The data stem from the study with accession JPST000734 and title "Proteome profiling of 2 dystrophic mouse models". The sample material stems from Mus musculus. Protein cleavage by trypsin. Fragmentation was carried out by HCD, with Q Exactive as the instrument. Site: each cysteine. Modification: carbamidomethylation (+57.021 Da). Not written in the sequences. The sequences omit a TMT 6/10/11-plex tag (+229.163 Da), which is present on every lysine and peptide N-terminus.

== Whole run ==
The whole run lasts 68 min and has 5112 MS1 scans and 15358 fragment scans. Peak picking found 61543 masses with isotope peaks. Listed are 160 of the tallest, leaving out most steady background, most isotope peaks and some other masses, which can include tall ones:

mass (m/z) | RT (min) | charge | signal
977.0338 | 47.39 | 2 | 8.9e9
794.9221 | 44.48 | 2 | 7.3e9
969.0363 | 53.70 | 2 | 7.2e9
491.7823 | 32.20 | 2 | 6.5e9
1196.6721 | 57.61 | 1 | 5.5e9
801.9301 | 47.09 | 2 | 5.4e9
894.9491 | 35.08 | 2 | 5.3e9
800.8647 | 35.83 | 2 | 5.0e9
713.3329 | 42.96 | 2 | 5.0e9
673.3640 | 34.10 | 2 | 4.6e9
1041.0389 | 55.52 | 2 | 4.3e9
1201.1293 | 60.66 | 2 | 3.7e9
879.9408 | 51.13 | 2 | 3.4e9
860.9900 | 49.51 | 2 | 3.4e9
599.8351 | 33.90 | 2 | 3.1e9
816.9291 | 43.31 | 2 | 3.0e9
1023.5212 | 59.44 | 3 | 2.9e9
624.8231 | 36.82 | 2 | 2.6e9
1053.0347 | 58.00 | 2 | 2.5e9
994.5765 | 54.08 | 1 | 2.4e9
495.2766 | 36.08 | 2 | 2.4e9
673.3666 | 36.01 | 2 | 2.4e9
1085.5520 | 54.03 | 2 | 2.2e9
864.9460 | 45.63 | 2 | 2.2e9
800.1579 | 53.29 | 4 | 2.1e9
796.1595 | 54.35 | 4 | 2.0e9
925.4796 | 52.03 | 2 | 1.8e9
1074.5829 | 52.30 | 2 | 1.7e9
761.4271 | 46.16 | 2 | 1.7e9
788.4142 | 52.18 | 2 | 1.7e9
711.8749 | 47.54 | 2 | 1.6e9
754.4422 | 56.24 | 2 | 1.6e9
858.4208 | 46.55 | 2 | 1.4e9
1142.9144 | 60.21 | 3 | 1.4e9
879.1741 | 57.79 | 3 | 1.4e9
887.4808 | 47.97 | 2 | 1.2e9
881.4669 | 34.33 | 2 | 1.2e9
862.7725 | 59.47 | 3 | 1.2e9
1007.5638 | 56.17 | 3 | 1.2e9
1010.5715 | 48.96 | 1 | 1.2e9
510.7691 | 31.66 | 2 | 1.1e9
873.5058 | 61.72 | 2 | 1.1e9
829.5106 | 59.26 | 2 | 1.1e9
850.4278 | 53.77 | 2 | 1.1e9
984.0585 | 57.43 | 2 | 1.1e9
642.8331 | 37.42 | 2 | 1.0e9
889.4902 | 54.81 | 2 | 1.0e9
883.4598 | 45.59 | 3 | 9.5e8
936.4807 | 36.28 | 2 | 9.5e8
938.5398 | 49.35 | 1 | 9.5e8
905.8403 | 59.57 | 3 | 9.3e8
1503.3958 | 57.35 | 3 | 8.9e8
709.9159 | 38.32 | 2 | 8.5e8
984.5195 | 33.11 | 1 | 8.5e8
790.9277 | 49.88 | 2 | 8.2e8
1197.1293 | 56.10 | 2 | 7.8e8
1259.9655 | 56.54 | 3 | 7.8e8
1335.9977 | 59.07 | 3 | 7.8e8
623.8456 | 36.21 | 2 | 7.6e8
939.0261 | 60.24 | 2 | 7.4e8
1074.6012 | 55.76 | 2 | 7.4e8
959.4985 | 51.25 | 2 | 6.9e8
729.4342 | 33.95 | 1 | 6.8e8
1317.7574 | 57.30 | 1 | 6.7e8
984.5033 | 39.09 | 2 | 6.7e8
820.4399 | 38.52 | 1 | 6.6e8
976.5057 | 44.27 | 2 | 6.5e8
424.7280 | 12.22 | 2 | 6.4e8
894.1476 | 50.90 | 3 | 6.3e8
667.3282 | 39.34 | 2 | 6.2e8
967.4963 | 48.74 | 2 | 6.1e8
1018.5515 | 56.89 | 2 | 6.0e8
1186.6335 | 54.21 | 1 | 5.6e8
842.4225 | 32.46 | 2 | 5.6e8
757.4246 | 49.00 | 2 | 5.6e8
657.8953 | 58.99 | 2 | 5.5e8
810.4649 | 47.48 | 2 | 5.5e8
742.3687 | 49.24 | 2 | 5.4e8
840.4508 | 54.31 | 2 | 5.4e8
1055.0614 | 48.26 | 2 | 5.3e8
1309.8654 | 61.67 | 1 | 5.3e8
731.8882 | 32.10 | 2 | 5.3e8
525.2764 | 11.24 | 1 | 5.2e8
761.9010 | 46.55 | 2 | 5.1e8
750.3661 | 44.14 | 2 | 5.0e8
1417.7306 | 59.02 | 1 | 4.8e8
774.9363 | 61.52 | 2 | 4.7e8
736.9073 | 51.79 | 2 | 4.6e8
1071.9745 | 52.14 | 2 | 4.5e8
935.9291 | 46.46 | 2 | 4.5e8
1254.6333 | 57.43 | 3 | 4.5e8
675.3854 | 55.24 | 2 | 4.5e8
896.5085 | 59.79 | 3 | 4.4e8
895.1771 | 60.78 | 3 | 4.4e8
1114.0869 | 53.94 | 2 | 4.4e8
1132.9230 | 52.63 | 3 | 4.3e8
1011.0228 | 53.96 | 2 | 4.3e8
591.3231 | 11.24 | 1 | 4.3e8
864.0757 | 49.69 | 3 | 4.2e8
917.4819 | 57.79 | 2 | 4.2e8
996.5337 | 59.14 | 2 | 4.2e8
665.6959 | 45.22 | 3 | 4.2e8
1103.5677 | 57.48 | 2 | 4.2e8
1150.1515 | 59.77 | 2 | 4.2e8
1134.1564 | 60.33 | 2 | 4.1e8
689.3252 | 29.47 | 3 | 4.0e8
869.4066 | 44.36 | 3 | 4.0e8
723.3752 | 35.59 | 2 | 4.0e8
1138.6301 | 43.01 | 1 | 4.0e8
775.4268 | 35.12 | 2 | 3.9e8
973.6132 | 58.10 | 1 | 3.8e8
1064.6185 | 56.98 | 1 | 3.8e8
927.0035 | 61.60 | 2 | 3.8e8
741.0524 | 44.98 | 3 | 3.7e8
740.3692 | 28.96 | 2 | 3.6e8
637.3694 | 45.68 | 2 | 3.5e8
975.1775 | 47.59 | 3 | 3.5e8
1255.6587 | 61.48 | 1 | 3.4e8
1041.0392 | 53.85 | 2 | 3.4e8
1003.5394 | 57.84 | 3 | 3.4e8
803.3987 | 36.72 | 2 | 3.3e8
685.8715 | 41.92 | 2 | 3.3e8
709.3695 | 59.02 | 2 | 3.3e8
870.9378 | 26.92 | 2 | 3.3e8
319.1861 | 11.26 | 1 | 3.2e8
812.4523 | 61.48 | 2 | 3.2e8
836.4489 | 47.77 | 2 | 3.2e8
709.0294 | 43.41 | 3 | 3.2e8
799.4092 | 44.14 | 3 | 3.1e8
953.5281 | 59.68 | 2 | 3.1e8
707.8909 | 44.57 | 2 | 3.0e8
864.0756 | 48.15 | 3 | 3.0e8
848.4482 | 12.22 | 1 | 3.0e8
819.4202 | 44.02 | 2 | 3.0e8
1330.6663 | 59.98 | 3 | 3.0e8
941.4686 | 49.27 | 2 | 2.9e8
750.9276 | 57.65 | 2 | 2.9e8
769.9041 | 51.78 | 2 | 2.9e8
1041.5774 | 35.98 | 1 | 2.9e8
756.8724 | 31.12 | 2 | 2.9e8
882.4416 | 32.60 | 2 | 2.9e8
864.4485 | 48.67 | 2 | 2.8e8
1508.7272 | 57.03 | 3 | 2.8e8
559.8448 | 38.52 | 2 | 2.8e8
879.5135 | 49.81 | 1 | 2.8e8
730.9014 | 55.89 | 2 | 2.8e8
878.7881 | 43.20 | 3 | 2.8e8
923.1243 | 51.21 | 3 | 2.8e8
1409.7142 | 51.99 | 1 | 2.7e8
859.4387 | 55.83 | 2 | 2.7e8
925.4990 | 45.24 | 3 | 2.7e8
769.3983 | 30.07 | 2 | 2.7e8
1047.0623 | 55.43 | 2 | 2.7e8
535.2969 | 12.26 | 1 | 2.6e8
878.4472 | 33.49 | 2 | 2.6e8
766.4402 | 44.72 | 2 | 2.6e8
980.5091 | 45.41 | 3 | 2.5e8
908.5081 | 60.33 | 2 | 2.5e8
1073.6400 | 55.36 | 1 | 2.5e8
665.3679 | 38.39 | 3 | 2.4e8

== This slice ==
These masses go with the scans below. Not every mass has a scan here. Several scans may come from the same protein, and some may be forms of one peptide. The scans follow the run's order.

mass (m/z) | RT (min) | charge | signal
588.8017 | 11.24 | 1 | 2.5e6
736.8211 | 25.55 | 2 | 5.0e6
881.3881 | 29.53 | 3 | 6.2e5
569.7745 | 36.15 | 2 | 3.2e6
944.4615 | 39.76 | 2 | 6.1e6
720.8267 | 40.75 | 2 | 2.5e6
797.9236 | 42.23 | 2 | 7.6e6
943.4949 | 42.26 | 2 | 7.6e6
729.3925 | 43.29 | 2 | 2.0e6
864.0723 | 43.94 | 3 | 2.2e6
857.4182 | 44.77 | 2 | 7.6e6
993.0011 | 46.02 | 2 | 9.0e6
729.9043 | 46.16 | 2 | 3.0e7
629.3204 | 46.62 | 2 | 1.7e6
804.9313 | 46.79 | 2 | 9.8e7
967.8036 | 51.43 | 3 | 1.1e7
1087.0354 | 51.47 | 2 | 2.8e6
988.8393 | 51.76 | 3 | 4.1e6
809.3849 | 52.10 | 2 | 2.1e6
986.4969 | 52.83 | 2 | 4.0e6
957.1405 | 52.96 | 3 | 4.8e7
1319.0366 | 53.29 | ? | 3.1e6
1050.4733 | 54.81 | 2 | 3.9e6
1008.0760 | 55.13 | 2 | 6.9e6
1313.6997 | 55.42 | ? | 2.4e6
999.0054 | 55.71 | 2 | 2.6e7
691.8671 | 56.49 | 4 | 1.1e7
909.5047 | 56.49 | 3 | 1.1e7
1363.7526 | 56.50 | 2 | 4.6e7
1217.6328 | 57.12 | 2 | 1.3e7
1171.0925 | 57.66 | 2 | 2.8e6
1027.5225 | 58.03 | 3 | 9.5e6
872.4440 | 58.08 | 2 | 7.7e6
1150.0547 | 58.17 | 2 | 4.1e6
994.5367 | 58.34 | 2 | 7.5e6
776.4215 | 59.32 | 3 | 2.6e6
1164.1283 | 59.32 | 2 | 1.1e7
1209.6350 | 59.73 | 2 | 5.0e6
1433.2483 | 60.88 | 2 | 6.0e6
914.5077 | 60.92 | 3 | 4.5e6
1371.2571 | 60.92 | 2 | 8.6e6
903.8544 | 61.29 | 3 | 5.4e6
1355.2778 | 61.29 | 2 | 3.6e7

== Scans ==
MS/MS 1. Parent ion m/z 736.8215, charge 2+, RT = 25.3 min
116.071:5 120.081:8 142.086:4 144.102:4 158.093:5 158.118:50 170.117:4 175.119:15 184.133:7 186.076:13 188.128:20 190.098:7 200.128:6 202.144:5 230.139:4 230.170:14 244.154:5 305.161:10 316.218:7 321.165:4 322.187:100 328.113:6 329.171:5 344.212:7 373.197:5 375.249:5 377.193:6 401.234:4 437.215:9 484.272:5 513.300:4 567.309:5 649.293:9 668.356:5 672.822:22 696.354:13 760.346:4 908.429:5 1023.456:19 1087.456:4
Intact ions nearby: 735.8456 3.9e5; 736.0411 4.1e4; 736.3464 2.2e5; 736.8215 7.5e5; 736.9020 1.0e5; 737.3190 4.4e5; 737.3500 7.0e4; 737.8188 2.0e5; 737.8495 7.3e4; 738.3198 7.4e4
Suggested sequence: NGM[Oxidation]M[Oxidation]EPDDFR [very high, 99%]
Peaks accounted for:
120.081 Imm-F
158.093 y1-NH3
175.119 y1
230.170 cleaved tag
305.161 y2-NH3
316.218 a1
322.187 y2
328.113 internal PDD
344.212 b1
401.234 b2
437.215 y3
484.272 b3-CH4SO
649.293 y5
760.346 b5-CH4SO
1087.456 b8-CH4SO

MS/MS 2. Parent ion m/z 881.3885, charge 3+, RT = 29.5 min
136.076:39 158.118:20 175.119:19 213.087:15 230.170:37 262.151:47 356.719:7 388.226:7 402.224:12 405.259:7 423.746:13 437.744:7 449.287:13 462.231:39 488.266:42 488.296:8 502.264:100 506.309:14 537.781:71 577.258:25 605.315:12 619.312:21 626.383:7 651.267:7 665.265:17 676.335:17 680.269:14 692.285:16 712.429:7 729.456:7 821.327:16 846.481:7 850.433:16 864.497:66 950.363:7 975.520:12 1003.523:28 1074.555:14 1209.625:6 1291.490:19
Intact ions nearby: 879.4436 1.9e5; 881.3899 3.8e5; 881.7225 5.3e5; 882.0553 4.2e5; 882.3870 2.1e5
Suggested sequence: RASVCAEAYNPDEEEDDAESR [very high, 99%]
Peaks accounted for:
136.076 Imm-Y
175.119 y1
213.087 internal PD
230.170 cleaved tag
262.151 y2
402.224 b5^2
437.744 b6^2
462.231 y4
502.264 b7^2
537.781 b8^2
577.258 y5
619.312 b9^2
626.383 b4-NH3
676.335 b10^2
692.285 y6
821.327 y7
950.363 y8
975.520 a7
1003.523 b7
1074.555 b8
1291.490 y11

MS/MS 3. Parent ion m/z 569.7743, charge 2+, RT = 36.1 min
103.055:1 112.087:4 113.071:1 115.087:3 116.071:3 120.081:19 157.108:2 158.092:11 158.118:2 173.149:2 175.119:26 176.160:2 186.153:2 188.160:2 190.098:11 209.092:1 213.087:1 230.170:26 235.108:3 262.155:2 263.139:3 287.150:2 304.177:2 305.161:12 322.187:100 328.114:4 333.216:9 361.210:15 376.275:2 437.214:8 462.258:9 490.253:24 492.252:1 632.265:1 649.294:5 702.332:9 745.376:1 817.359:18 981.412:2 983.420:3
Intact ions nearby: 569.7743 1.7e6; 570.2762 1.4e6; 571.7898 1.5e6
Compared with scan 1, this peptide measures about 334.09 Da lighter. The peaks in common include scan 1's y1, y2, y3 and y5.
Suggested sequence: MEPDDFR [very high, 98%]
Peaks accounted for:
112.087 Imm-R-NH3
120.081 Imm-F
157.108 y1-H2O
158.092 y1-NH3
175.119 y1
213.087 internal PD
230.170 cleaved tag
304.177 y2-H2O
305.161 y2-NH3
322.187 y2
328.114 internal PDD
333.216 a1
361.210 b1
437.214 y3
462.258 a2
490.253 b2
632.265 y5-NH3
649.294 y5
702.332 b4
817.359 b5

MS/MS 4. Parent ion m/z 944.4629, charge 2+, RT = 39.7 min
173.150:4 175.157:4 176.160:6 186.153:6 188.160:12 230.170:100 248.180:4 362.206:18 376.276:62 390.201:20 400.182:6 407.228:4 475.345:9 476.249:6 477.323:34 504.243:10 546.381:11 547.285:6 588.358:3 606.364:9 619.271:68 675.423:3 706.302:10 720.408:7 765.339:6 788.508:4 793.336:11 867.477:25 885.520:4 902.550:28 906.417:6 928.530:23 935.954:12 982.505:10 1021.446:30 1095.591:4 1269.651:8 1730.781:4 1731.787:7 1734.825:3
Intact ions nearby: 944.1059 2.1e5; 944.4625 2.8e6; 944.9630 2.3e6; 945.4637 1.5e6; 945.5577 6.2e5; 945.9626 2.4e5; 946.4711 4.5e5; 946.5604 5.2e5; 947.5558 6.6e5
Suggested sequence: CNDSSLDFNETK [very high, 99%]
Peaks accounted for:
230.170 cleaved tag
362.206 a1
376.276 y1
390.201 b1
476.249 a2
477.323 y2
504.243 b2
588.358 y3-H2O
606.364 y3
619.271 b3
706.302 b4
720.408 y4
765.339 a5
793.336 b5
867.477 y5
906.417 b6
935.954 prec-NH3^2
982.505 y6
1021.446 b7
1095.591 y7
1269.651 y9

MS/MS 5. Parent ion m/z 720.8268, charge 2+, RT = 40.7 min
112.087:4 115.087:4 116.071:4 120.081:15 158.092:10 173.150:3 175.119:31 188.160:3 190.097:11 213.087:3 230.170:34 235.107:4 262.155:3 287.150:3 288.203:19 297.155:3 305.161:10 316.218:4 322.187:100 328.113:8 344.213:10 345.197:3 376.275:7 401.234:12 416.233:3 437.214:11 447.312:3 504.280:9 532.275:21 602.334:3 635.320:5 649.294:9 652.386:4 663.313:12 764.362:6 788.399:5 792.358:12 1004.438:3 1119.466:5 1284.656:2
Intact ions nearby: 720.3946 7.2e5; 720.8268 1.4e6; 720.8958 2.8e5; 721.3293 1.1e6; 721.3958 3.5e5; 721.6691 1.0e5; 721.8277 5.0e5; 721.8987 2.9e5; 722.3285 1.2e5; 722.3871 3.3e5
Against scan 1, the neutral mass is about 31.99 Da lighter. Recurring here: scan 1's b1, b2, y1, y2, y3 and y5.
Suggested sequence: NGMMEPDDFR [very high, 99%]
Peaks accounted for:
112.087 Imm-R-NH3
120.081 Imm-F
158.092 y1-NH3
175.119 y1
213.087 internal PD
230.170 cleaved tag
305.161 y2-NH3
316.218 a1
322.187 y2
328.113 internal PDD
344.213 b1
401.234 b2
437.214 y3
504.280 a3
532.275 b3
635.320 a4
649.294 y5
663.313 b4
764.362 a5
792.358 b5
1004.438 b7
1119.466 b8

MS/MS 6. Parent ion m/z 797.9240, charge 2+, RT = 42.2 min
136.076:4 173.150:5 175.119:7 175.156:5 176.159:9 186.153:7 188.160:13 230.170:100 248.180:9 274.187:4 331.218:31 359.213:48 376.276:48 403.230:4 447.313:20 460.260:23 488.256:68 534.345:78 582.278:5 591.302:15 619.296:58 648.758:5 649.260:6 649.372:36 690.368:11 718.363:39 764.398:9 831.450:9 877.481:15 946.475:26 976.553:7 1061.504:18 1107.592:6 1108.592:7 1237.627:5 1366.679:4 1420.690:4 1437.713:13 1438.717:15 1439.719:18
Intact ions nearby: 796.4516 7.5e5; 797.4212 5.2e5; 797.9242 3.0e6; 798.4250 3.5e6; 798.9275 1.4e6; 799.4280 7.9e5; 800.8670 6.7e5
Suggested sequence: EEMVLDDSAK [very high, 99%]
Peaks accounted for:
230.170 cleaved tag
331.218 a1
359.213 b1
376.276 y1
447.313 y2
460.260 a2
488.256 b2
534.345 y3
591.302 a3
619.296 b3
649.372 y4
690.368 a4
718.363 b4
764.398 y5
831.450 b5
877.481 y6
946.475 b6
976.553 y7
1061.504 b7
1107.592 y8
1108.592 y8 iso1

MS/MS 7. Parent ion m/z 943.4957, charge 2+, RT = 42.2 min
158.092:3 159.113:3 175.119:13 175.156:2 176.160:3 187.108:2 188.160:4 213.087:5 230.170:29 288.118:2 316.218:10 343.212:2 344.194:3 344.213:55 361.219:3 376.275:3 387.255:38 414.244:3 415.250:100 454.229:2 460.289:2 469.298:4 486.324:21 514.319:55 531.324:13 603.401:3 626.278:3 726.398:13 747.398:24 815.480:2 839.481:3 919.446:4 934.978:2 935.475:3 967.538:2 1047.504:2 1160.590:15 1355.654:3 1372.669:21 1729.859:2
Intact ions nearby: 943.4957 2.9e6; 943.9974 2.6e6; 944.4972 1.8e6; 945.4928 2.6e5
Suggested sequence: NAVPDIQGDSEAVSVR [very high, 99%]
Peaks accounted for:
158.092 y1-NH3
159.113 internal VS-CO
175.119 y1
187.108 internal VS
213.087 internal PD
230.170 cleaved tag
288.118 internal SEA
316.218 a1
343.212 y3-H2O
344.194 y3-NH3
344.213 b1
361.219 y3
387.255 a2
415.250 b2
454.229 internal PDIQ
460.289 y4
486.324 a3
514.319 b3
531.324 y5
626.278 internal PDIQGD
726.398 b5
747.398 y7
839.481 b6
919.446 y9
934.978 prec-NH3^2
935.475 prec-NH3^2 iso1
967.538 b7
1047.504 y10
1160.590 y11
1355.654 b11
1372.669 y13

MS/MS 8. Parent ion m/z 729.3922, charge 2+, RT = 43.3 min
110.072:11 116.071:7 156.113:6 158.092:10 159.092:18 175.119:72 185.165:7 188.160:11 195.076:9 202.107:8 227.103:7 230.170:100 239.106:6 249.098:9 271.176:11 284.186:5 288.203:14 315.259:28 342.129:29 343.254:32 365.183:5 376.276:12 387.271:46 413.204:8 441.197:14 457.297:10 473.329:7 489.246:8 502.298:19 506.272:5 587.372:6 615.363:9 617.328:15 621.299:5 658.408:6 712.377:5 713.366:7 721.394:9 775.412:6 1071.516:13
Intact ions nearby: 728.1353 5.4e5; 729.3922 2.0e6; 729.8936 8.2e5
Suggested sequence: LNGTDPEDVIR [very high, 99%]
Peaks accounted for:
158.092 y1-NH3
175.119 y1
227.103 internal PE
230.170 cleaved tag
271.176 y2-NH3
288.203 y2
315.259 a1
342.129 internal DPE
343.254 b1
387.271 y3
413.204 y7-H2O^2
441.197 internal PEDV
457.297 b2
502.298 y4
587.372 a4
615.363 b4
712.377 b5-H2O
713.366 b5-NH3
1071.516 b8

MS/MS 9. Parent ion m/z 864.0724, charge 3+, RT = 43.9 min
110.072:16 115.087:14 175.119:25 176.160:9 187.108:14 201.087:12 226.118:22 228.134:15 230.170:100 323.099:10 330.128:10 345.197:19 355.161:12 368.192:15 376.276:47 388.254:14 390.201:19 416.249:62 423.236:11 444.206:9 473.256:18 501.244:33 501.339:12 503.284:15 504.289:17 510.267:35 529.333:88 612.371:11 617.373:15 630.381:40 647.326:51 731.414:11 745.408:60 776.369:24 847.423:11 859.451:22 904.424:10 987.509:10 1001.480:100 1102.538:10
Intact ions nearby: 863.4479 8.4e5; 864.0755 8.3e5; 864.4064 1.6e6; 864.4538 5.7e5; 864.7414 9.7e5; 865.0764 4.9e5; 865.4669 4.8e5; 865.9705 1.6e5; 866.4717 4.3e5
Suggested sequence: WITDNQDSADVDPQEHSFTR [very high, 99%]
Peaks accounted for:
110.072 Imm-H
175.119 y1
226.118 internal PQ
230.170 cleaved tag
330.128 internal DVD
355.161 internal PQE
388.254 a1
416.249 b1
423.236 y3
444.206 y7-NH3^2
501.244 y8^2
501.339 a2
510.267 y4
529.333 b2
612.371 b3-H2O
630.381 b3
647.326 y5
745.408 b4
776.369 y6
859.451 b5
904.424 y7
987.509 b6
1001.480 y8
1102.538 b7

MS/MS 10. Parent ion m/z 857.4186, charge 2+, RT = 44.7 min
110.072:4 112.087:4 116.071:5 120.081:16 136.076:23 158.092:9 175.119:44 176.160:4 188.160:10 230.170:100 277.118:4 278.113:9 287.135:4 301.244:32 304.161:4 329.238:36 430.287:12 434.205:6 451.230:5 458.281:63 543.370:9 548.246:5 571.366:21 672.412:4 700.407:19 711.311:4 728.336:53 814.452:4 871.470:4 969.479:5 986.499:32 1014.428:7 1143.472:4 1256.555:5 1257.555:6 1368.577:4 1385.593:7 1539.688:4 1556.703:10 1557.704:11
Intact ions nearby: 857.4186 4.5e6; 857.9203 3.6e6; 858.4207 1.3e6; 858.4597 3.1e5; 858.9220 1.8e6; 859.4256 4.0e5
Suggested sequence: VEIENGDYNFER [very high, 99%]
Peaks accounted for:
112.087 Imm-R-NH3
120.081 Imm-F
136.076 Imm-Y
158.092 y1-NH3
175.119 y1
230.170 cleaved tag
277.118 internal FE
278.113 internal YN
287.135 y2-NH3
301.244 a1
304.161 y2
329.238 b1
430.287 a2
434.205 y3-NH3
451.230 y3
458.281 b2
543.370 a3
548.246 y4-NH3
571.366 b3
672.412 a4
700.407 b4
711.311 y5-NH3
728.336 y5
814.452 b5
871.470 b6
969.479 b7-NH3
986.499 b7
1014.428 y8
1143.472 y9
1256.555 y10
1257.555 y10 iso1
1368.577 y11-NH3
1385.593 y11

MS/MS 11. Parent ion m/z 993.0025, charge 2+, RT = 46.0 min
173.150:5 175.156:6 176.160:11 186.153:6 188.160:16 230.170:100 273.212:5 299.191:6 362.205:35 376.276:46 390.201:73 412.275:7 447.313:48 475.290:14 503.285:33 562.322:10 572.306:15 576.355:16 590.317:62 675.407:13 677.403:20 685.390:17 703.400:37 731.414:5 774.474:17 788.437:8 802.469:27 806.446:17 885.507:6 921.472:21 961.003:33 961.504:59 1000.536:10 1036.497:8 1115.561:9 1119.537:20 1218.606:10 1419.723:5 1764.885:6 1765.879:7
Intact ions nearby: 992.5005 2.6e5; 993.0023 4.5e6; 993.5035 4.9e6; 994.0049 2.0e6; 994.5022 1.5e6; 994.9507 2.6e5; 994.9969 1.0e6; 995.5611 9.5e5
Suggested sequence: CLSLVM[Oxidation]DDETEAK [very high, 99%]
Peaks accounted for:
230.170 cleaved tag
362.205 a1
376.276 y1
390.201 b1
447.313 y2
475.290 a2
503.285 b2
562.322 a3
572.306 b3-H2O
576.355 y3
590.317 b3
675.407 a4
677.403 y4
685.390 b4-H2O
703.400 b4
774.474 a5
788.437 y5-H2O
802.469 b5
806.446 y5
885.507 b6-CH4SO
921.472 y6
961.003 prec-CH4SO^2
961.504 prec-CH4SO^2 iso1
1000.536 b7-CH4SO
1036.497 y7
1115.561 b8-CH4SO
1119.537 y8-CH4SO
1218.606 y9-CH4SO

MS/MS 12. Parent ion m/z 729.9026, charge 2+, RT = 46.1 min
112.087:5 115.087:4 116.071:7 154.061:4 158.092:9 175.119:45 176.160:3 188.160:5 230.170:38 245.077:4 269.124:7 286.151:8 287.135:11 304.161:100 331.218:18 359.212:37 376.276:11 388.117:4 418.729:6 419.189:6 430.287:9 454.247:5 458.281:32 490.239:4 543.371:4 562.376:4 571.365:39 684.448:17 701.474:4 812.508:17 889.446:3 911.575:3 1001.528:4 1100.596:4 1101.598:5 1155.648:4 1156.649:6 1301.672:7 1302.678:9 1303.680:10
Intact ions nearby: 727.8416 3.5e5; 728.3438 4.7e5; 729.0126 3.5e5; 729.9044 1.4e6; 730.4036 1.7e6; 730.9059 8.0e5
Suggested sequence: EVLLQVEDER [very high, 99%]
Peaks accounted for:
112.087 Imm-R-NH3
158.092 y1-NH3
175.119 y1
230.170 cleaved tag
245.077 internal ED
286.151 y2-H2O
287.135 y2-NH3
304.161 y2
331.218 a1
359.212 b1
419.189 y3
430.287 a2
458.281 b2
543.371 a3
571.365 b3
684.448 b4
812.508 b5
911.575 b6
1001.528 y8
1100.596 y9
1101.598 y9 iso1
1155.648 b8

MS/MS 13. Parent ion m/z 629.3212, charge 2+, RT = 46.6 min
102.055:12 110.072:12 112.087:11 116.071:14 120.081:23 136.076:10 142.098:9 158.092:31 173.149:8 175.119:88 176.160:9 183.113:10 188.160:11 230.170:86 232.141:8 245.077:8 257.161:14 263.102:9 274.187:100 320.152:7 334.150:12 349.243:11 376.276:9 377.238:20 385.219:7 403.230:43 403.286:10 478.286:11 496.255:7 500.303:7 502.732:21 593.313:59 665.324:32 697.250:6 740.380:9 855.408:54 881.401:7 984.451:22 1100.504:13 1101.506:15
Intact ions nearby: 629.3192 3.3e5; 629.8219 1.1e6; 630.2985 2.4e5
Suggested sequence: FTDFDEVR [very high, 99%]
Peaks accounted for:
102.055 Imm-E
112.087 Imm-R-NH3
120.081 Imm-F
158.092 y1-NH3
175.119 y1
230.170 cleaved tag
245.077 internal DE
257.161 y2-NH3
263.102 internal DF
274.187 y2
349.243 a1
377.238 b1
385.219 y3-H2O
403.230 y3
478.286 b2
593.313 b3
665.324 y5
740.380 b4
855.408 b5
881.401 y7
984.451 b6

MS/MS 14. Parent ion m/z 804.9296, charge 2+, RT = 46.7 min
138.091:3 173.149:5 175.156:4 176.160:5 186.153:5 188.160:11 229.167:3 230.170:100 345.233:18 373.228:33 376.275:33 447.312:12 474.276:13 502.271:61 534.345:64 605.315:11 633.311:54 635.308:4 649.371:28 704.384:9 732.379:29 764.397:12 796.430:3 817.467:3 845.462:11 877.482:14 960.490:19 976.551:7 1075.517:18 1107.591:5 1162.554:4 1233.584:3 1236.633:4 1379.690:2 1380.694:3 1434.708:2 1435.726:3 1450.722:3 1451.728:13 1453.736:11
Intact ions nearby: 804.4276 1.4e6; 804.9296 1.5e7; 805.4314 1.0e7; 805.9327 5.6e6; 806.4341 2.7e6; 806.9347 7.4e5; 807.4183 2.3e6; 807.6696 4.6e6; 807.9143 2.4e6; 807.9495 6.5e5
Relative to scan 6, the neutral mass is about 14.01 Da heavier. Recurring here: scan 6's y1, y2, y3, y4, y5, y6, y7 and y8. Moved by the same mass: that scan's b1 to 373.228, b2 to 502.271, b3 to 633.311, b4 to 732.379, b5 to 845.462.
Suggested sequence: E[Methyl]EMVLDDSAK [high, 90%]
Peaks accounted for:
230.170 cleaved tag
345.233 a1
373.228 b1
376.275 y1
447.312 y2
474.276 a2
502.271 b2
534.345 y3
605.315 a3
633.311 b3
649.371 y4
704.384 a4
732.379 b4
764.397 y5
817.467 a5
845.462 b5
877.482 y6
960.490 b6
976.551 y7
1075.517 b7
1107.591 y8
1162.554 b8
1233.584 b9
1236.633 y9

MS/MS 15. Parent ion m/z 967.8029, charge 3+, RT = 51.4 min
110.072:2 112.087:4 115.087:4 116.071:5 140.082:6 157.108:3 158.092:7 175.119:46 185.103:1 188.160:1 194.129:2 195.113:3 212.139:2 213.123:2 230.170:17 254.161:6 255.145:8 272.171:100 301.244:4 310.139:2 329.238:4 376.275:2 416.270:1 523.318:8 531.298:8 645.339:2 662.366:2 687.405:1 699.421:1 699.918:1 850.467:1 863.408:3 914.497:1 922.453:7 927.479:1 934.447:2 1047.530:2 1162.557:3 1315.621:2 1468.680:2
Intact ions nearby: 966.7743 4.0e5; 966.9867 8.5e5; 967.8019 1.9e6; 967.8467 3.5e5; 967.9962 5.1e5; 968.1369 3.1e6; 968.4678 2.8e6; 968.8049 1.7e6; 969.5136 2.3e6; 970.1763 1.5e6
Suggested sequence: VSDNW[Dioxidation]AIDSSAVSDWNVGRPPDPR [low, 40%]
Peaks accounted for:
112.087 Imm-R-NH3
157.108 y1-H2O
158.092 y1-NH3
175.119 y1
195.113 internal PP
230.170 cleaved tag
254.161 y2-H2O
255.145 y2-NH3
272.171 y2
301.244 a1
310.139 internal PPD
329.238 b1
416.270 b2
531.298 b3
645.339 b4
863.408 b5
934.447 b6
1047.530 b7
1162.557 b8
1315.621 b22^2

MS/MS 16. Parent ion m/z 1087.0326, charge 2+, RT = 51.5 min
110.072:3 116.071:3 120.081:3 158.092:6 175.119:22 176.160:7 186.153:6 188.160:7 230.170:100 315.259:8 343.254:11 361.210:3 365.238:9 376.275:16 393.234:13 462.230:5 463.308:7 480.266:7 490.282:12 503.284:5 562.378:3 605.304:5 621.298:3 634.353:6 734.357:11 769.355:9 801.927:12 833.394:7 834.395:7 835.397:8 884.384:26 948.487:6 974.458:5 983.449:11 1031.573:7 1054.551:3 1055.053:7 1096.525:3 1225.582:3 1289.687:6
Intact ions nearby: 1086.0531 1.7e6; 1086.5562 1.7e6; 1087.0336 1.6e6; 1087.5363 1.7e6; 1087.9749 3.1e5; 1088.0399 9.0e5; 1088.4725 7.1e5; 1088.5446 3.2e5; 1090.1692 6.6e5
Suggested sequence: YSSSDDVIELTPSNFNR [very high, 99%]
Peaks accounted for:
120.081 Imm-F
158.092 y1-NH3
175.119 y1
230.170 cleaved tag
365.238 a1
393.234 b1
480.266 b2
734.357 y6
769.355 b5
835.397 y7
884.384 b6
948.487 y8
983.449 b7
1096.525 b8
1225.582 b9
1289.687 y11

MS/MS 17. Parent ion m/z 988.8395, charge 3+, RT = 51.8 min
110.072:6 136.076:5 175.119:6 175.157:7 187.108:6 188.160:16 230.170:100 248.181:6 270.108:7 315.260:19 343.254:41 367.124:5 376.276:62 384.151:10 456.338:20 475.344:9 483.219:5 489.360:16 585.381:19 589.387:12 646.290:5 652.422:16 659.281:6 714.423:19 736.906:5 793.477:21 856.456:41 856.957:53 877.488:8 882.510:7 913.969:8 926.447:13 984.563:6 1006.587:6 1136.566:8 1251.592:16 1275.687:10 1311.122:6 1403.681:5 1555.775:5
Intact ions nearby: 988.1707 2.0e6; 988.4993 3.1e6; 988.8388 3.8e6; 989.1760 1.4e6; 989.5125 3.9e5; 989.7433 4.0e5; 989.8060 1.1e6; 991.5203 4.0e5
Suggested sequence: LLEEYSGDDTRNVEETTEYLK via the M+2 peak [very high, 98%]
Peaks accounted for:
136.076 Imm-Y
230.170 cleaved tag
315.260 a1
343.254 b1
376.276 y1
456.338 b2
489.360 y2
585.381 b3
652.422 y3
714.423 b4
856.456 y12^2
856.957 y12^2 iso1
877.488 b5
882.510 y5
913.969 y13^2
1136.566 b8
1251.592 b9

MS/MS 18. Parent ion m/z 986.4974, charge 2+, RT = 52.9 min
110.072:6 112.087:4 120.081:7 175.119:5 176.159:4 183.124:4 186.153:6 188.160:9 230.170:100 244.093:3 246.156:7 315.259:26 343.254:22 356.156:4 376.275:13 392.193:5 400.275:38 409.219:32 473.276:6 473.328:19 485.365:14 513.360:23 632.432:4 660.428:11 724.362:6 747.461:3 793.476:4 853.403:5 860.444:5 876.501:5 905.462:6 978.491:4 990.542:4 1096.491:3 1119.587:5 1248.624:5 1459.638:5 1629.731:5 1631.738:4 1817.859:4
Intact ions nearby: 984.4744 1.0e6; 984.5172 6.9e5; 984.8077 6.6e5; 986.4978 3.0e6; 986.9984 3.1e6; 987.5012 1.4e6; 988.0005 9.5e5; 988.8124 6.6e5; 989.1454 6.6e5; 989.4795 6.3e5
Suggested sequence: IGIFSENEEVTDRAY [very high, 99%]
Peaks accounted for:
112.087 Imm-R-NH3
120.081 Imm-F
230.170 cleaved tag
244.093 internal EN
315.259 a1
343.254 b1
392.193 y3-NH3
400.275 b2
409.219 y3
485.365 a3
513.360 b3
632.432 a4
660.428 b4
724.362 y6
747.461 b5
853.403 y7
860.444 b13^2
876.501 b6
990.542 b7
1096.491 y9
1119.587 b8
1248.624 b9
1459.638 y12
1629.731 y14

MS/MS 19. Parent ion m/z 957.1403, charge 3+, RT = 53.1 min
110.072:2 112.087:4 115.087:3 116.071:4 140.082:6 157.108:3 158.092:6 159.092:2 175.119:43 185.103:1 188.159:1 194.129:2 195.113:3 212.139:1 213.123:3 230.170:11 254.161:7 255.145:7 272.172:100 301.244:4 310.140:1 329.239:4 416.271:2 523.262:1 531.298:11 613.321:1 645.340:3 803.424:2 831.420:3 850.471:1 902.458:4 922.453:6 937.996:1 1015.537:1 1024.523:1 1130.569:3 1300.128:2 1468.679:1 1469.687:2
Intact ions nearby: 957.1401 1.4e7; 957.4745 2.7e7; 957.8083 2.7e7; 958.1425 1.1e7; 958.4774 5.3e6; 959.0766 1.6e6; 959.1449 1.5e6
Suggested sequence: VSDNWAIDSSAVSDWNVGRPPDPR [high, 90%]
Peaks accounted for:
112.087 Imm-R-NH3
157.108 y1-H2O
158.092 y1-NH3
159.092 Imm-W
175.119 y1
195.113 internal PP
230.170 cleaved tag
254.161 y2-H2O
255.145 y2-NH3
272.172 y2
301.244 a1
310.140 internal PPD
329.239 b1
416.271 b2
531.298 b3
645.340 b4
803.424 a5
831.420 b5
902.458 b6
1015.537 b7
1130.569 b8

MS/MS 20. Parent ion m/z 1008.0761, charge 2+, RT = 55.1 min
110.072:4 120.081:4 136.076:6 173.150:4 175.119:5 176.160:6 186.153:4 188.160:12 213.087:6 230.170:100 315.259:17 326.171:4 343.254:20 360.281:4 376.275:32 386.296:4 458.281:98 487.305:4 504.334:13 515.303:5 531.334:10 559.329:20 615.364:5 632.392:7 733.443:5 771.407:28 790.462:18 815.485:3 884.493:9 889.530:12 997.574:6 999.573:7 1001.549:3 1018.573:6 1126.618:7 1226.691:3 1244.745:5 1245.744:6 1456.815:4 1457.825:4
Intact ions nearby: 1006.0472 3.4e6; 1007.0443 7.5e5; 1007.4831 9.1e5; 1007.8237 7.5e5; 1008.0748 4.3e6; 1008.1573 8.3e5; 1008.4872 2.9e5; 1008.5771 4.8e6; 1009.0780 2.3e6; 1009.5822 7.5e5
Suggested sequence: LDTPDLLEVGTQQK [very high, 99%]
Peaks accounted for:
213.087 internal PD
230.170 cleaved tag
315.259 a1
326.171 internal PDL
343.254 b1
376.275 y1
458.281 b2
487.305 y2-NH3
504.334 y2
531.334 a3
559.329 b3
615.364 y3-NH3
632.392 y3
733.443 y4
771.407 b5
790.462 y5
884.493 b6
889.530 y6
997.574 b7
1001.549 y7-NH3
1018.573 y7
1126.618 b8
1244.745 y9
1245.744 y9 iso1
1456.815 y11
1457.825 y11 iso1

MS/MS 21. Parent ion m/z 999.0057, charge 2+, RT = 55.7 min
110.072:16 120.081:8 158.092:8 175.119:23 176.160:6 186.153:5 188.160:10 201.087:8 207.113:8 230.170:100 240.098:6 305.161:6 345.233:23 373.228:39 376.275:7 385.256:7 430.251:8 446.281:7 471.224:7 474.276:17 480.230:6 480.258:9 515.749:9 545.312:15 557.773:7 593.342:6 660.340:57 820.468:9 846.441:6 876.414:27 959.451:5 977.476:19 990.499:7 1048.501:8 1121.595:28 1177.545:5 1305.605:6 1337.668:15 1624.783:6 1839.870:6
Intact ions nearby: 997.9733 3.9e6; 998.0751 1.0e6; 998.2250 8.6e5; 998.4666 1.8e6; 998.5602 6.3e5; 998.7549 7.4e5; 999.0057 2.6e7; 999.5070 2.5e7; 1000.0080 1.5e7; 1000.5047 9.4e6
Suggested sequence: E[Methyl]TADTDTAEQVIASFR [high, 90%]
Peaks accounted for:
120.081 Imm-F
158.092 y1-NH3
175.119 y1
201.087 internal AE
230.170 cleaved tag
305.161 y2-NH3
345.233 a1
373.228 b1
446.281 a2
474.276 b2
480.258 y4
545.312 b3
593.342 y5
660.340 b4
820.468 y7
876.414 b6
959.451 b7-H2O
990.499 prec-NH3^2
1048.501 b8
1121.595 y10
1177.545 b9
1305.605 b10
1337.668 y12
1624.783 y15

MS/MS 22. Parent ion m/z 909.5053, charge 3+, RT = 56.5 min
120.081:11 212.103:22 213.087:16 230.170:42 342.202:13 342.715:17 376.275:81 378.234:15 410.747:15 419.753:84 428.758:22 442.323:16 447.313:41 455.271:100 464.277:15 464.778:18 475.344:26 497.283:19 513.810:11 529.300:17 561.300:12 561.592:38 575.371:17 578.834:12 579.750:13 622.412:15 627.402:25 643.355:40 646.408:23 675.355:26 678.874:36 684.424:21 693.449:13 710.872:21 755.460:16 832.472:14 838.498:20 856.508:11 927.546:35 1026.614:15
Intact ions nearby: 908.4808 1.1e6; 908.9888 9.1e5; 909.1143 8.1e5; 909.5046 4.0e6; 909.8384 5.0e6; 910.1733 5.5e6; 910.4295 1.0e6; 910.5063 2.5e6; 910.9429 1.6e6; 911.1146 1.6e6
Suggested sequence: LVGQGATAVLLDVPDSEGEAQAK [very high, 99%]
Peaks accounted for:
230.170 cleaved tag
342.202 internal LLD
376.275 y1
442.323 b2
447.313 y2
575.371 y3
627.402 b4
646.408 y4
684.424 b5
755.460 b6
832.472 y6
838.498 b7-H2O
856.508 b7
927.546 b8
1026.614 b9

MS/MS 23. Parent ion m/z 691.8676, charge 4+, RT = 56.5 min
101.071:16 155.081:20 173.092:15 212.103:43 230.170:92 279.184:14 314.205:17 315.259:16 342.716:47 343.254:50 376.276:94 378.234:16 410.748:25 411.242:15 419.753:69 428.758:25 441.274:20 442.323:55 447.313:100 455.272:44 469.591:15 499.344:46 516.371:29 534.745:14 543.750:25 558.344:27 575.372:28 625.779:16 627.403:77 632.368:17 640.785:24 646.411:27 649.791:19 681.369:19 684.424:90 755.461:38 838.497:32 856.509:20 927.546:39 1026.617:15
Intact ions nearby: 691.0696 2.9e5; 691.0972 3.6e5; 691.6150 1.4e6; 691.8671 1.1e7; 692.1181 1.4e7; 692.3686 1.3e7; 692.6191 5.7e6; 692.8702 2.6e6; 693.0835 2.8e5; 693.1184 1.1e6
Relative to scan 22, the neutral mass is about 37.95 Da heavier. Recurring here: scan 22's b6, b7, b8, b9, y1, y2, y3 and y4.
Suggested sequence: LVGQGATAVLLDVPDSEGEAQAK + a calcium ion in place of two protons (+37.947 Da) (site open) [high, 90%]
Peaks accounted for:
101.071 Imm-Q
155.081 internal AT-H2O
173.092 internal AT
230.170 cleaved tag
315.259 a1
343.254 b1
376.276 y1
441.274 internal VLLD
442.323 b2
447.313 y2
499.344 b3
534.745 y8-H2O^2
543.750 y8^2
558.344 y3-NH3
575.372 y3
627.403 b4
640.785 y10-H2O^2
646.411 y4
649.791 y10^2
684.424 b5
755.461 b6
838.497 b7-H2O
856.509 b7
927.546 b8
1026.617 b9

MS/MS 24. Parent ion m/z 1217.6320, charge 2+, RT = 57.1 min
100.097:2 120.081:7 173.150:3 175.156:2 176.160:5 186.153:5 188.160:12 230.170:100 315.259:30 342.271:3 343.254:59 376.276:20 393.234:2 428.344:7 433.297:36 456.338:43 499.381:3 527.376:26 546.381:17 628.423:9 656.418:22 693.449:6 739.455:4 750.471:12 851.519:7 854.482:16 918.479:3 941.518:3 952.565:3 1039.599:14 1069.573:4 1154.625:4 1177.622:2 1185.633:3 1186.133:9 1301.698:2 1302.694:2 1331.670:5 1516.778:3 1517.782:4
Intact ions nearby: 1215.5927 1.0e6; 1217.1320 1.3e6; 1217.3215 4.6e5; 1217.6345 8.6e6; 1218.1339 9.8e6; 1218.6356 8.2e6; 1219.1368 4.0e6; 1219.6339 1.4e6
Suggested sequence: LLAEM[Oxidation]DSQFDSTTGFLGK [very high, 99%]
Peaks accounted for:
120.081 Imm-F
230.170 cleaved tag
315.259 a1
343.254 b1
376.276 y1
428.344 a2
433.297 y2
456.338 b2
499.381 a3
527.376 b3
546.381 y3
628.423 a4
656.418 b4
693.449 y4
739.455 b5-CH4SO
750.471 y5
851.519 y6
854.482 b6-CH4SO
918.479 b6
941.518 b7-CH4SO
952.565 y7
1039.599 y8
1069.573 b8-CH4SO
1154.625 y9
1185.633 prec-CH4SO^2
1301.698 y10
1302.694 y10 iso1
1331.670 b10-CH4SO
1516.778 y12
1517.782 y12 iso1

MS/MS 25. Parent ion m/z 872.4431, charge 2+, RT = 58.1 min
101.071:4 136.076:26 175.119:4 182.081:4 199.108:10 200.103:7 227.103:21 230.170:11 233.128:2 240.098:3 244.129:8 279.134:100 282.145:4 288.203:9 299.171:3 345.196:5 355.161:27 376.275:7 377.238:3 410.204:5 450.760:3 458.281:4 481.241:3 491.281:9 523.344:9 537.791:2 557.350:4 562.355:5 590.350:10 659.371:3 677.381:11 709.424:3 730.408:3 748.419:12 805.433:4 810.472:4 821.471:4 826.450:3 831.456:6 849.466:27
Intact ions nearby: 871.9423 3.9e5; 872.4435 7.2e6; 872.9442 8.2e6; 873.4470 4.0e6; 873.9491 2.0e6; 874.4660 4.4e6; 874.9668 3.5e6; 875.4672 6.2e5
Suggested sequence: FNVSATPEQYVPY [very high, 99%]
Peaks accounted for:
101.071 Imm-Q
136.076 Imm-Y
182.081 y1
199.108 internal TP
227.103 internal PE
230.170 cleaved tag
279.134 y2
355.161 internal PEQ
377.238 b1
491.281 b2
562.355 a3
590.350 b3
659.371 b4-H2O
677.381 b4
730.408 b5-H2O
748.419 b5
821.471 a6
831.456 b6-H2O
849.466 b6

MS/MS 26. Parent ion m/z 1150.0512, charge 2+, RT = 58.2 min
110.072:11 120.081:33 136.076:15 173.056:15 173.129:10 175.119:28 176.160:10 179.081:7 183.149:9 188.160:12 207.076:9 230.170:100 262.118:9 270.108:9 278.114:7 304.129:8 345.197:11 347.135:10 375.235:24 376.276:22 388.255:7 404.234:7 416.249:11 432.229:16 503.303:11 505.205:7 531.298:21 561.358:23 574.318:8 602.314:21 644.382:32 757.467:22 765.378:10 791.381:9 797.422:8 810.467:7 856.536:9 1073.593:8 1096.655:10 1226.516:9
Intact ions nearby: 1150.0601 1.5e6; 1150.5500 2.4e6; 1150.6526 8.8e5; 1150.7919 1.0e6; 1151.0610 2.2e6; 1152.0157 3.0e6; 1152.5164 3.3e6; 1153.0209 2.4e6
Suggested sequence: WGEYWCDVTVNGLDTVR [high, 90%]
Peaks accounted for:
136.076 Imm-Y
175.119 y1
230.170 cleaved tag
375.235 y3
388.255 a1
416.249 b1
574.318 a3
602.314 b3
765.378 b4
1073.593 y10
1226.516 b7

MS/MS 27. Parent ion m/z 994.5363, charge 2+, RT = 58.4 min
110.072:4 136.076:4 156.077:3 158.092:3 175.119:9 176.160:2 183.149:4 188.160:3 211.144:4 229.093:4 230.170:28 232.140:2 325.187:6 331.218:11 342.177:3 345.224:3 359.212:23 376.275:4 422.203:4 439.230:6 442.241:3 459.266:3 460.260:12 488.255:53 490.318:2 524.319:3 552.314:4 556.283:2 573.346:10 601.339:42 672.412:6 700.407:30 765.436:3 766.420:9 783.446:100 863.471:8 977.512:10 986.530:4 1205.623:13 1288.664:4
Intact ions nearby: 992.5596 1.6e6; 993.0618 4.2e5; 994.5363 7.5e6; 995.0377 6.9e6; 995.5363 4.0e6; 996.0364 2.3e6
Suggested sequence: EELVYNLDPLNNLGR [very high, 99%]
Peaks accounted for:
136.076 Imm-Y
158.092 y1-NH3
175.119 y1
183.149 internal PL-CO
211.144 internal PL
229.093 internal NN
230.170 cleaved tag
232.140 y2
325.187 internal PLN
331.218 a1
342.177 internal LNN
345.224 y3
359.212 b1
439.230 internal PLNN
442.241 y4-NH3
459.266 y4
460.260 a2
488.255 b2
552.314 internal PLNNL
556.283 y5-NH3
573.346 a3
601.339 b3
672.412 a4
700.407 b4
766.420 y7-NH3
783.446 y7
863.471 b5
977.512 b6
1205.623 b8
1288.664 y11

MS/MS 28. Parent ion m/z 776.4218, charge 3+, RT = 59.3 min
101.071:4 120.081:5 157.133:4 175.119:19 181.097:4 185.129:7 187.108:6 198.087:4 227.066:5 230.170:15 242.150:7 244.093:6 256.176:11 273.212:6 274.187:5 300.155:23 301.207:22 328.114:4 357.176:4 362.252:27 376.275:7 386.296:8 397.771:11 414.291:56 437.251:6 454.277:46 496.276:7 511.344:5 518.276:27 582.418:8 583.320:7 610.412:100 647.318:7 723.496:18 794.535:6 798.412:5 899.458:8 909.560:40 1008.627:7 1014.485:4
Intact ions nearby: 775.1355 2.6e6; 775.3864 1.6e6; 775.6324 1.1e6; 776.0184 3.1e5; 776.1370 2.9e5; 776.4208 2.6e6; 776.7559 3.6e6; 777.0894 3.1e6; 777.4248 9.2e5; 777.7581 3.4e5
Suggested sequence: AIPVLADVLQDTSQEPM[Oxidation]VR [very high, 99%]
Peaks accounted for:
101.071 Imm-Q
157.133 internal LA-CO
175.119 y1
185.129 internal LA
230.170 cleaved tag
242.150 internal LQ
244.093 internal QD
256.176 y2-H2O
273.212 a1
274.187 y2
300.155 internal LAD
301.207 b1
357.176 internal LQD
386.296 a2
414.291 b2
454.277 y4-CH4SO
496.276 internal PVLAD
511.344 b3
518.276 y4
582.418 a4
583.320 y5-CH4SO
610.412 b4
647.318 y5
723.496 b5
794.535 b6
798.412 y7-CH4SO
899.458 y8-CH4SO
909.560 b7
1008.627 b8
1014.485 y9-CH4SO

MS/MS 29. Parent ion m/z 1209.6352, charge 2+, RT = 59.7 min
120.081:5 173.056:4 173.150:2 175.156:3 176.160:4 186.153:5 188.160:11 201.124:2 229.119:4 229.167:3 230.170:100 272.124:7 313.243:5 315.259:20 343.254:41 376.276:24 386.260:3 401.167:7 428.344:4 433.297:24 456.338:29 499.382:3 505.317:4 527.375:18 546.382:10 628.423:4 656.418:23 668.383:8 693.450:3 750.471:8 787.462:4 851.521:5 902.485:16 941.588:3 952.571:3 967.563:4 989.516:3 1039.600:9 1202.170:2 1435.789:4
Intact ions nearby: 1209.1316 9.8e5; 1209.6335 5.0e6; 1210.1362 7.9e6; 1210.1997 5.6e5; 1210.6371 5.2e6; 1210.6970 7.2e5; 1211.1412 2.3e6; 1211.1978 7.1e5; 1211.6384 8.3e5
Compared with scan 24, this peptide measures about 15.99 Da lighter. Shared peaks include scan 24's y1, y2, y3, y4, y5, y6, y7 and y8. Shifted by that mass: that scan's b6 to 902.485.
Suggested sequence: LLAEMDSQFDSTTGFLGK [very high, 99%]
Peaks accounted for:
120.081 Imm-F
230.170 cleaved tag
315.259 a1
343.254 b1
376.276 y1
428.344 a2
433.297 y2
456.338 b2
499.382 a3
527.375 b3
546.382 y3
628.423 a4
656.418 b4
693.450 y4
750.471 y5
787.462 b5
851.521 y6
902.485 b6
952.571 y7
989.516 b7
1039.600 y8

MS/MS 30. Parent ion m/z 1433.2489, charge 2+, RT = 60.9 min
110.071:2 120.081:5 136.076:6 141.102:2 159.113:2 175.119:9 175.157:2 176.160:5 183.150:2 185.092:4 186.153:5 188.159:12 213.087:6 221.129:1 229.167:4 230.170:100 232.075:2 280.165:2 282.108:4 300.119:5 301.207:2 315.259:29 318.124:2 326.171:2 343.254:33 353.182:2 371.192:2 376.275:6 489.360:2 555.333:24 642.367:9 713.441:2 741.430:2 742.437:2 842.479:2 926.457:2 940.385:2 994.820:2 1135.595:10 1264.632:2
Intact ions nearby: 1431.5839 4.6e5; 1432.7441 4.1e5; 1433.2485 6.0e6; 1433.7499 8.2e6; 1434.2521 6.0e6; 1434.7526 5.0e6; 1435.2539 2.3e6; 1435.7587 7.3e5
Suggested sequence: LPDSVTFEEGALIEPLSVGIYACR [high, 90%]
Peaks accounted for:
120.081 Imm-F
136.076 Imm-Y
175.119 y1
185.092 internal PD-CO
213.087 internal PD
230.170 cleaved tag
232.075 internal AC
282.108 internal PDS-H2O
300.119 internal PDS
315.259 a1
318.124 y2-NH3
343.254 b1
371.192 internal EGAL
555.333 b3
642.367 b4
713.441 a5
741.430 b5
842.479 b6
1135.595 y10
1264.632 y11

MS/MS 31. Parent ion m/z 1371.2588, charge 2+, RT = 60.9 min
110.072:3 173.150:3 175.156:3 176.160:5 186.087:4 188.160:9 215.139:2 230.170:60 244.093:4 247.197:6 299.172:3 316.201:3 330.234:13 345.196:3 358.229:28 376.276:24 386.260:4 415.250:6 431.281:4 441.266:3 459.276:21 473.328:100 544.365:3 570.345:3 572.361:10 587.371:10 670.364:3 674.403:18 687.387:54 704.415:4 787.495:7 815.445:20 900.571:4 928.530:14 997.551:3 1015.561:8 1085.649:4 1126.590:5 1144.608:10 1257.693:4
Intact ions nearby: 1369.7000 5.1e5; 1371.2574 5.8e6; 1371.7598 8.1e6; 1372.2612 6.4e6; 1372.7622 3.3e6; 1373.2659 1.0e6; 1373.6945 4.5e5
Suggested sequence: QTLDQLSEIGQDVGQLLSNPK [very high, 99%]
Peaks accounted for:
186.087 internal GQ
215.139 internal TL
230.170 cleaved tag
244.093 internal DQ
299.172 internal IGQ
330.234 a1
358.229 b1
376.276 y1
431.281 a2
441.266 b2-H2O
459.276 b2
473.328 y2
544.365 a3
570.345 y3-NH3
572.361 b3
587.371 y3
670.364 b4-NH3
674.403 y4
687.387 b4
787.495 y5
815.445 b5
900.571 y6
928.530 b6
997.551 b7-H2O
1015.561 b7
1085.649 y8
1126.590 b8-H2O
1144.608 b8
1257.693 b9

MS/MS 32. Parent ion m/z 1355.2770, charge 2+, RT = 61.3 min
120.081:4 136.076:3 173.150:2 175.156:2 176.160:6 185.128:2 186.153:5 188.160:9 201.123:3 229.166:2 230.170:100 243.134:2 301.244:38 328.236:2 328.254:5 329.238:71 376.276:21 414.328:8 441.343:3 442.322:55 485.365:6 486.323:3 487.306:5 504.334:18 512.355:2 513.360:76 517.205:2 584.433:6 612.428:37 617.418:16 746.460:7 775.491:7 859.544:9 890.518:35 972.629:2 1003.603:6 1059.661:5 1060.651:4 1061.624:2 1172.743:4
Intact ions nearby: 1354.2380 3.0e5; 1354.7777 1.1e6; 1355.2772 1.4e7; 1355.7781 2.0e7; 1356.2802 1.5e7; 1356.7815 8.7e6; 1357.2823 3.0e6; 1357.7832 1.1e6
Suggested sequence: VIAVYDLGGGTFDISILEIQK [very high, 99%]
Peaks accounted for:
120.081 Imm-F
136.076 Imm-Y
185.128 internal IA
201.123 internal IS
230.170 cleaved tag
243.134 internal LE
301.244 a1
329.238 b1
376.276 y1
414.328 a2
442.322 b2
485.365 a3
486.323 y2-H2O
487.306 y2-NH3
504.334 y2
513.360 b3
584.433 a4
612.428 b4
617.418 y3
746.460 y4
775.491 b5
859.544 y5
890.518 b6
972.629 y6
1003.603 b7
1059.661 y7
1172.743 y8

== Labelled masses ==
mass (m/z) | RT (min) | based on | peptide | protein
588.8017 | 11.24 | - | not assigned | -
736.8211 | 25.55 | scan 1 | NGM[Oxidation]M[Oxidation]EPDDFR | Actn3
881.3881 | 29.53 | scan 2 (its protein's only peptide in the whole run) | RASVCAEAYNPDEEEDDAESR | Prkar2b (rests on one peptide)
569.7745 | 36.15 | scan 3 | MEPDDFR | Actn3
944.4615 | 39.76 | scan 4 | CNDSSLDFNETK | Atp2a1
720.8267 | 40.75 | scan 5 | NGMMEPDDFR | Actn3
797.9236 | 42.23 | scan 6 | EEMVLDDSAK | Atp2a1
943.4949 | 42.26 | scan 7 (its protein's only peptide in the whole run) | NAVPDIQGDSEAVSVR | Pkig (rests on one peptide)
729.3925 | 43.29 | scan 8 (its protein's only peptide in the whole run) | LNGTDPEDVIR | Myl9 (or a close relative) (rests on one peptide)
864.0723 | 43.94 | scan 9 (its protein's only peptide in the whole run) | WITDNQDSADVDPQEHSFTR | Herc1 (rests on one peptide)
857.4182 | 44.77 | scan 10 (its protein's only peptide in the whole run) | VEIENGDYNFER | Slfn5 (rests on one peptide)
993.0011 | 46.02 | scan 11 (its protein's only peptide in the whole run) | CLSLVM[Oxidation]DDETEAK | Nexn (rests on one peptide)
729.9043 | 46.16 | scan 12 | EVLLQVEDER | Myh11
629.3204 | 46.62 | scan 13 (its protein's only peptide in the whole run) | FTDFDEVR | Dnm2 (or a close relative) (rests on one peptide)
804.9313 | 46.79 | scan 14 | E[Methyl]EMVLDDSAK | Atp2a1
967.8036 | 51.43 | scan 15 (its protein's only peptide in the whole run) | VSDNW[Dioxidation]AIDSSAVSDWNVGRPPDPR (only a guess) | Acp1 (or a close relative), if the peptide is right (rests on one peptide)
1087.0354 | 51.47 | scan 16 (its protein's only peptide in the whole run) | YSSSDDVIELTPSNFNR | Pdia6 (rests on one peptide)
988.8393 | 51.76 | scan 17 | LLEEYSGDDTRNVEETTEYLK via the M+2 peak | Utrn
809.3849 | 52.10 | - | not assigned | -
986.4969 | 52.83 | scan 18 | IGIFSENEEVTDRAY | Atp2a1
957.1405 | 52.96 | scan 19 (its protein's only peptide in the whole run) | VSDNWAIDSSAVSDWNVGRPPDPR | Acp1 (or a close relative) (rests on one peptide)
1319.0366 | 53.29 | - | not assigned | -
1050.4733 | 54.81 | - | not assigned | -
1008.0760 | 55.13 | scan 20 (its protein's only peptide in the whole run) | LDTPDLLEVGTQQK | Icam1 (rests on one peptide)
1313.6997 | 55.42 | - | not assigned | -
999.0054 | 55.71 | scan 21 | E[Methyl]TADTDTAEQVIASFR | Actn2
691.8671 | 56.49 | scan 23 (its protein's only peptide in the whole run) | LVGQGATAVLLDVPDSEGEAQAK + a calcium ion in place of two protons (+37.947 Da) (site open) | Hsd17b10 (rests on one peptide)
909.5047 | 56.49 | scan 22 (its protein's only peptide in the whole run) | LVGQGATAVLLDVPDSEGEAQAK | Hsd17b10 (rests on one peptide)
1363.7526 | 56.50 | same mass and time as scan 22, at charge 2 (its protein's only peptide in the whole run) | LVGQGATAVLLDVPDSEGEAQAK | Hsd17b10 (rests on one peptide)
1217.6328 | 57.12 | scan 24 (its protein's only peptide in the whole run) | LLAEM[Oxidation]DSQFDSTTGFLGK | Bet1 (rests on one peptide)
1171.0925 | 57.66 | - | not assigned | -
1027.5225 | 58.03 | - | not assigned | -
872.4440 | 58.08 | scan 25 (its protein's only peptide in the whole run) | FNVSATPEQYVPY | Ndufa12 (rests on one peptide)
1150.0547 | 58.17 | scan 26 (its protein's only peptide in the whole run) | WGEYWCDVTVNGLDTVR | Mrpl9 (rests on one peptide)
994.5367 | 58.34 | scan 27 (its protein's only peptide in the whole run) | EELVYNLDPLNNLGR | C4b (rests on one peptide)
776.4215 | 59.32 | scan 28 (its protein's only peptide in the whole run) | AIPVLADVLQDTSQEPM[Oxidation]VR | Dohh (rests on one peptide)
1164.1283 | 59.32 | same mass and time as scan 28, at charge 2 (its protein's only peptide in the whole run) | AIPVLADVLQDTSQEPM[Oxidation]VR | Dohh (rests on one peptide)
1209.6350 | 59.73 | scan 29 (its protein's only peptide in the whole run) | LLAEMDSQFDSTTGFLGK | Bet1 (rests on one peptide)
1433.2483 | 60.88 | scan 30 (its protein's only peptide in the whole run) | LPDSVTFEEGALIEPLSVGIYACR | Sord (rests on one peptide)
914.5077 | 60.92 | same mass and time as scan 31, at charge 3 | QTLDQLSEIGQDVGQLLSNPK | Utrn
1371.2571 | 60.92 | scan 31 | QTLDQLSEIGQDVGQLLSNPK | Utrn
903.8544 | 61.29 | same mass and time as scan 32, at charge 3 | VIAVYDLGGGTFDISILEIQK | Hspa9
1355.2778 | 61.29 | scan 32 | VIAVYDLGGGTFDISILEIQK | Hspa9

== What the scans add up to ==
- Scans 1, 3 and 5: 2 peptides of Alpha-actinin-3 (Actn3, O88990). These scans cover residues 776-785 of its 900 residues.
- Scans 4, 6, 14 and 18: 3 peptides of Sarcoplasmic/endoplasmic reticulum calcium ATPase 1 (Atp2a1, Q8R429). These scans cover residues 420-431, 574-583 and 639-653 of its 994 residues.
- Scans 17 and 31: 2 peptides of Utrophin (Utrn, E9Q6R7). These scans cover residues 585-605 and 2399-2419 of its 3430 residues.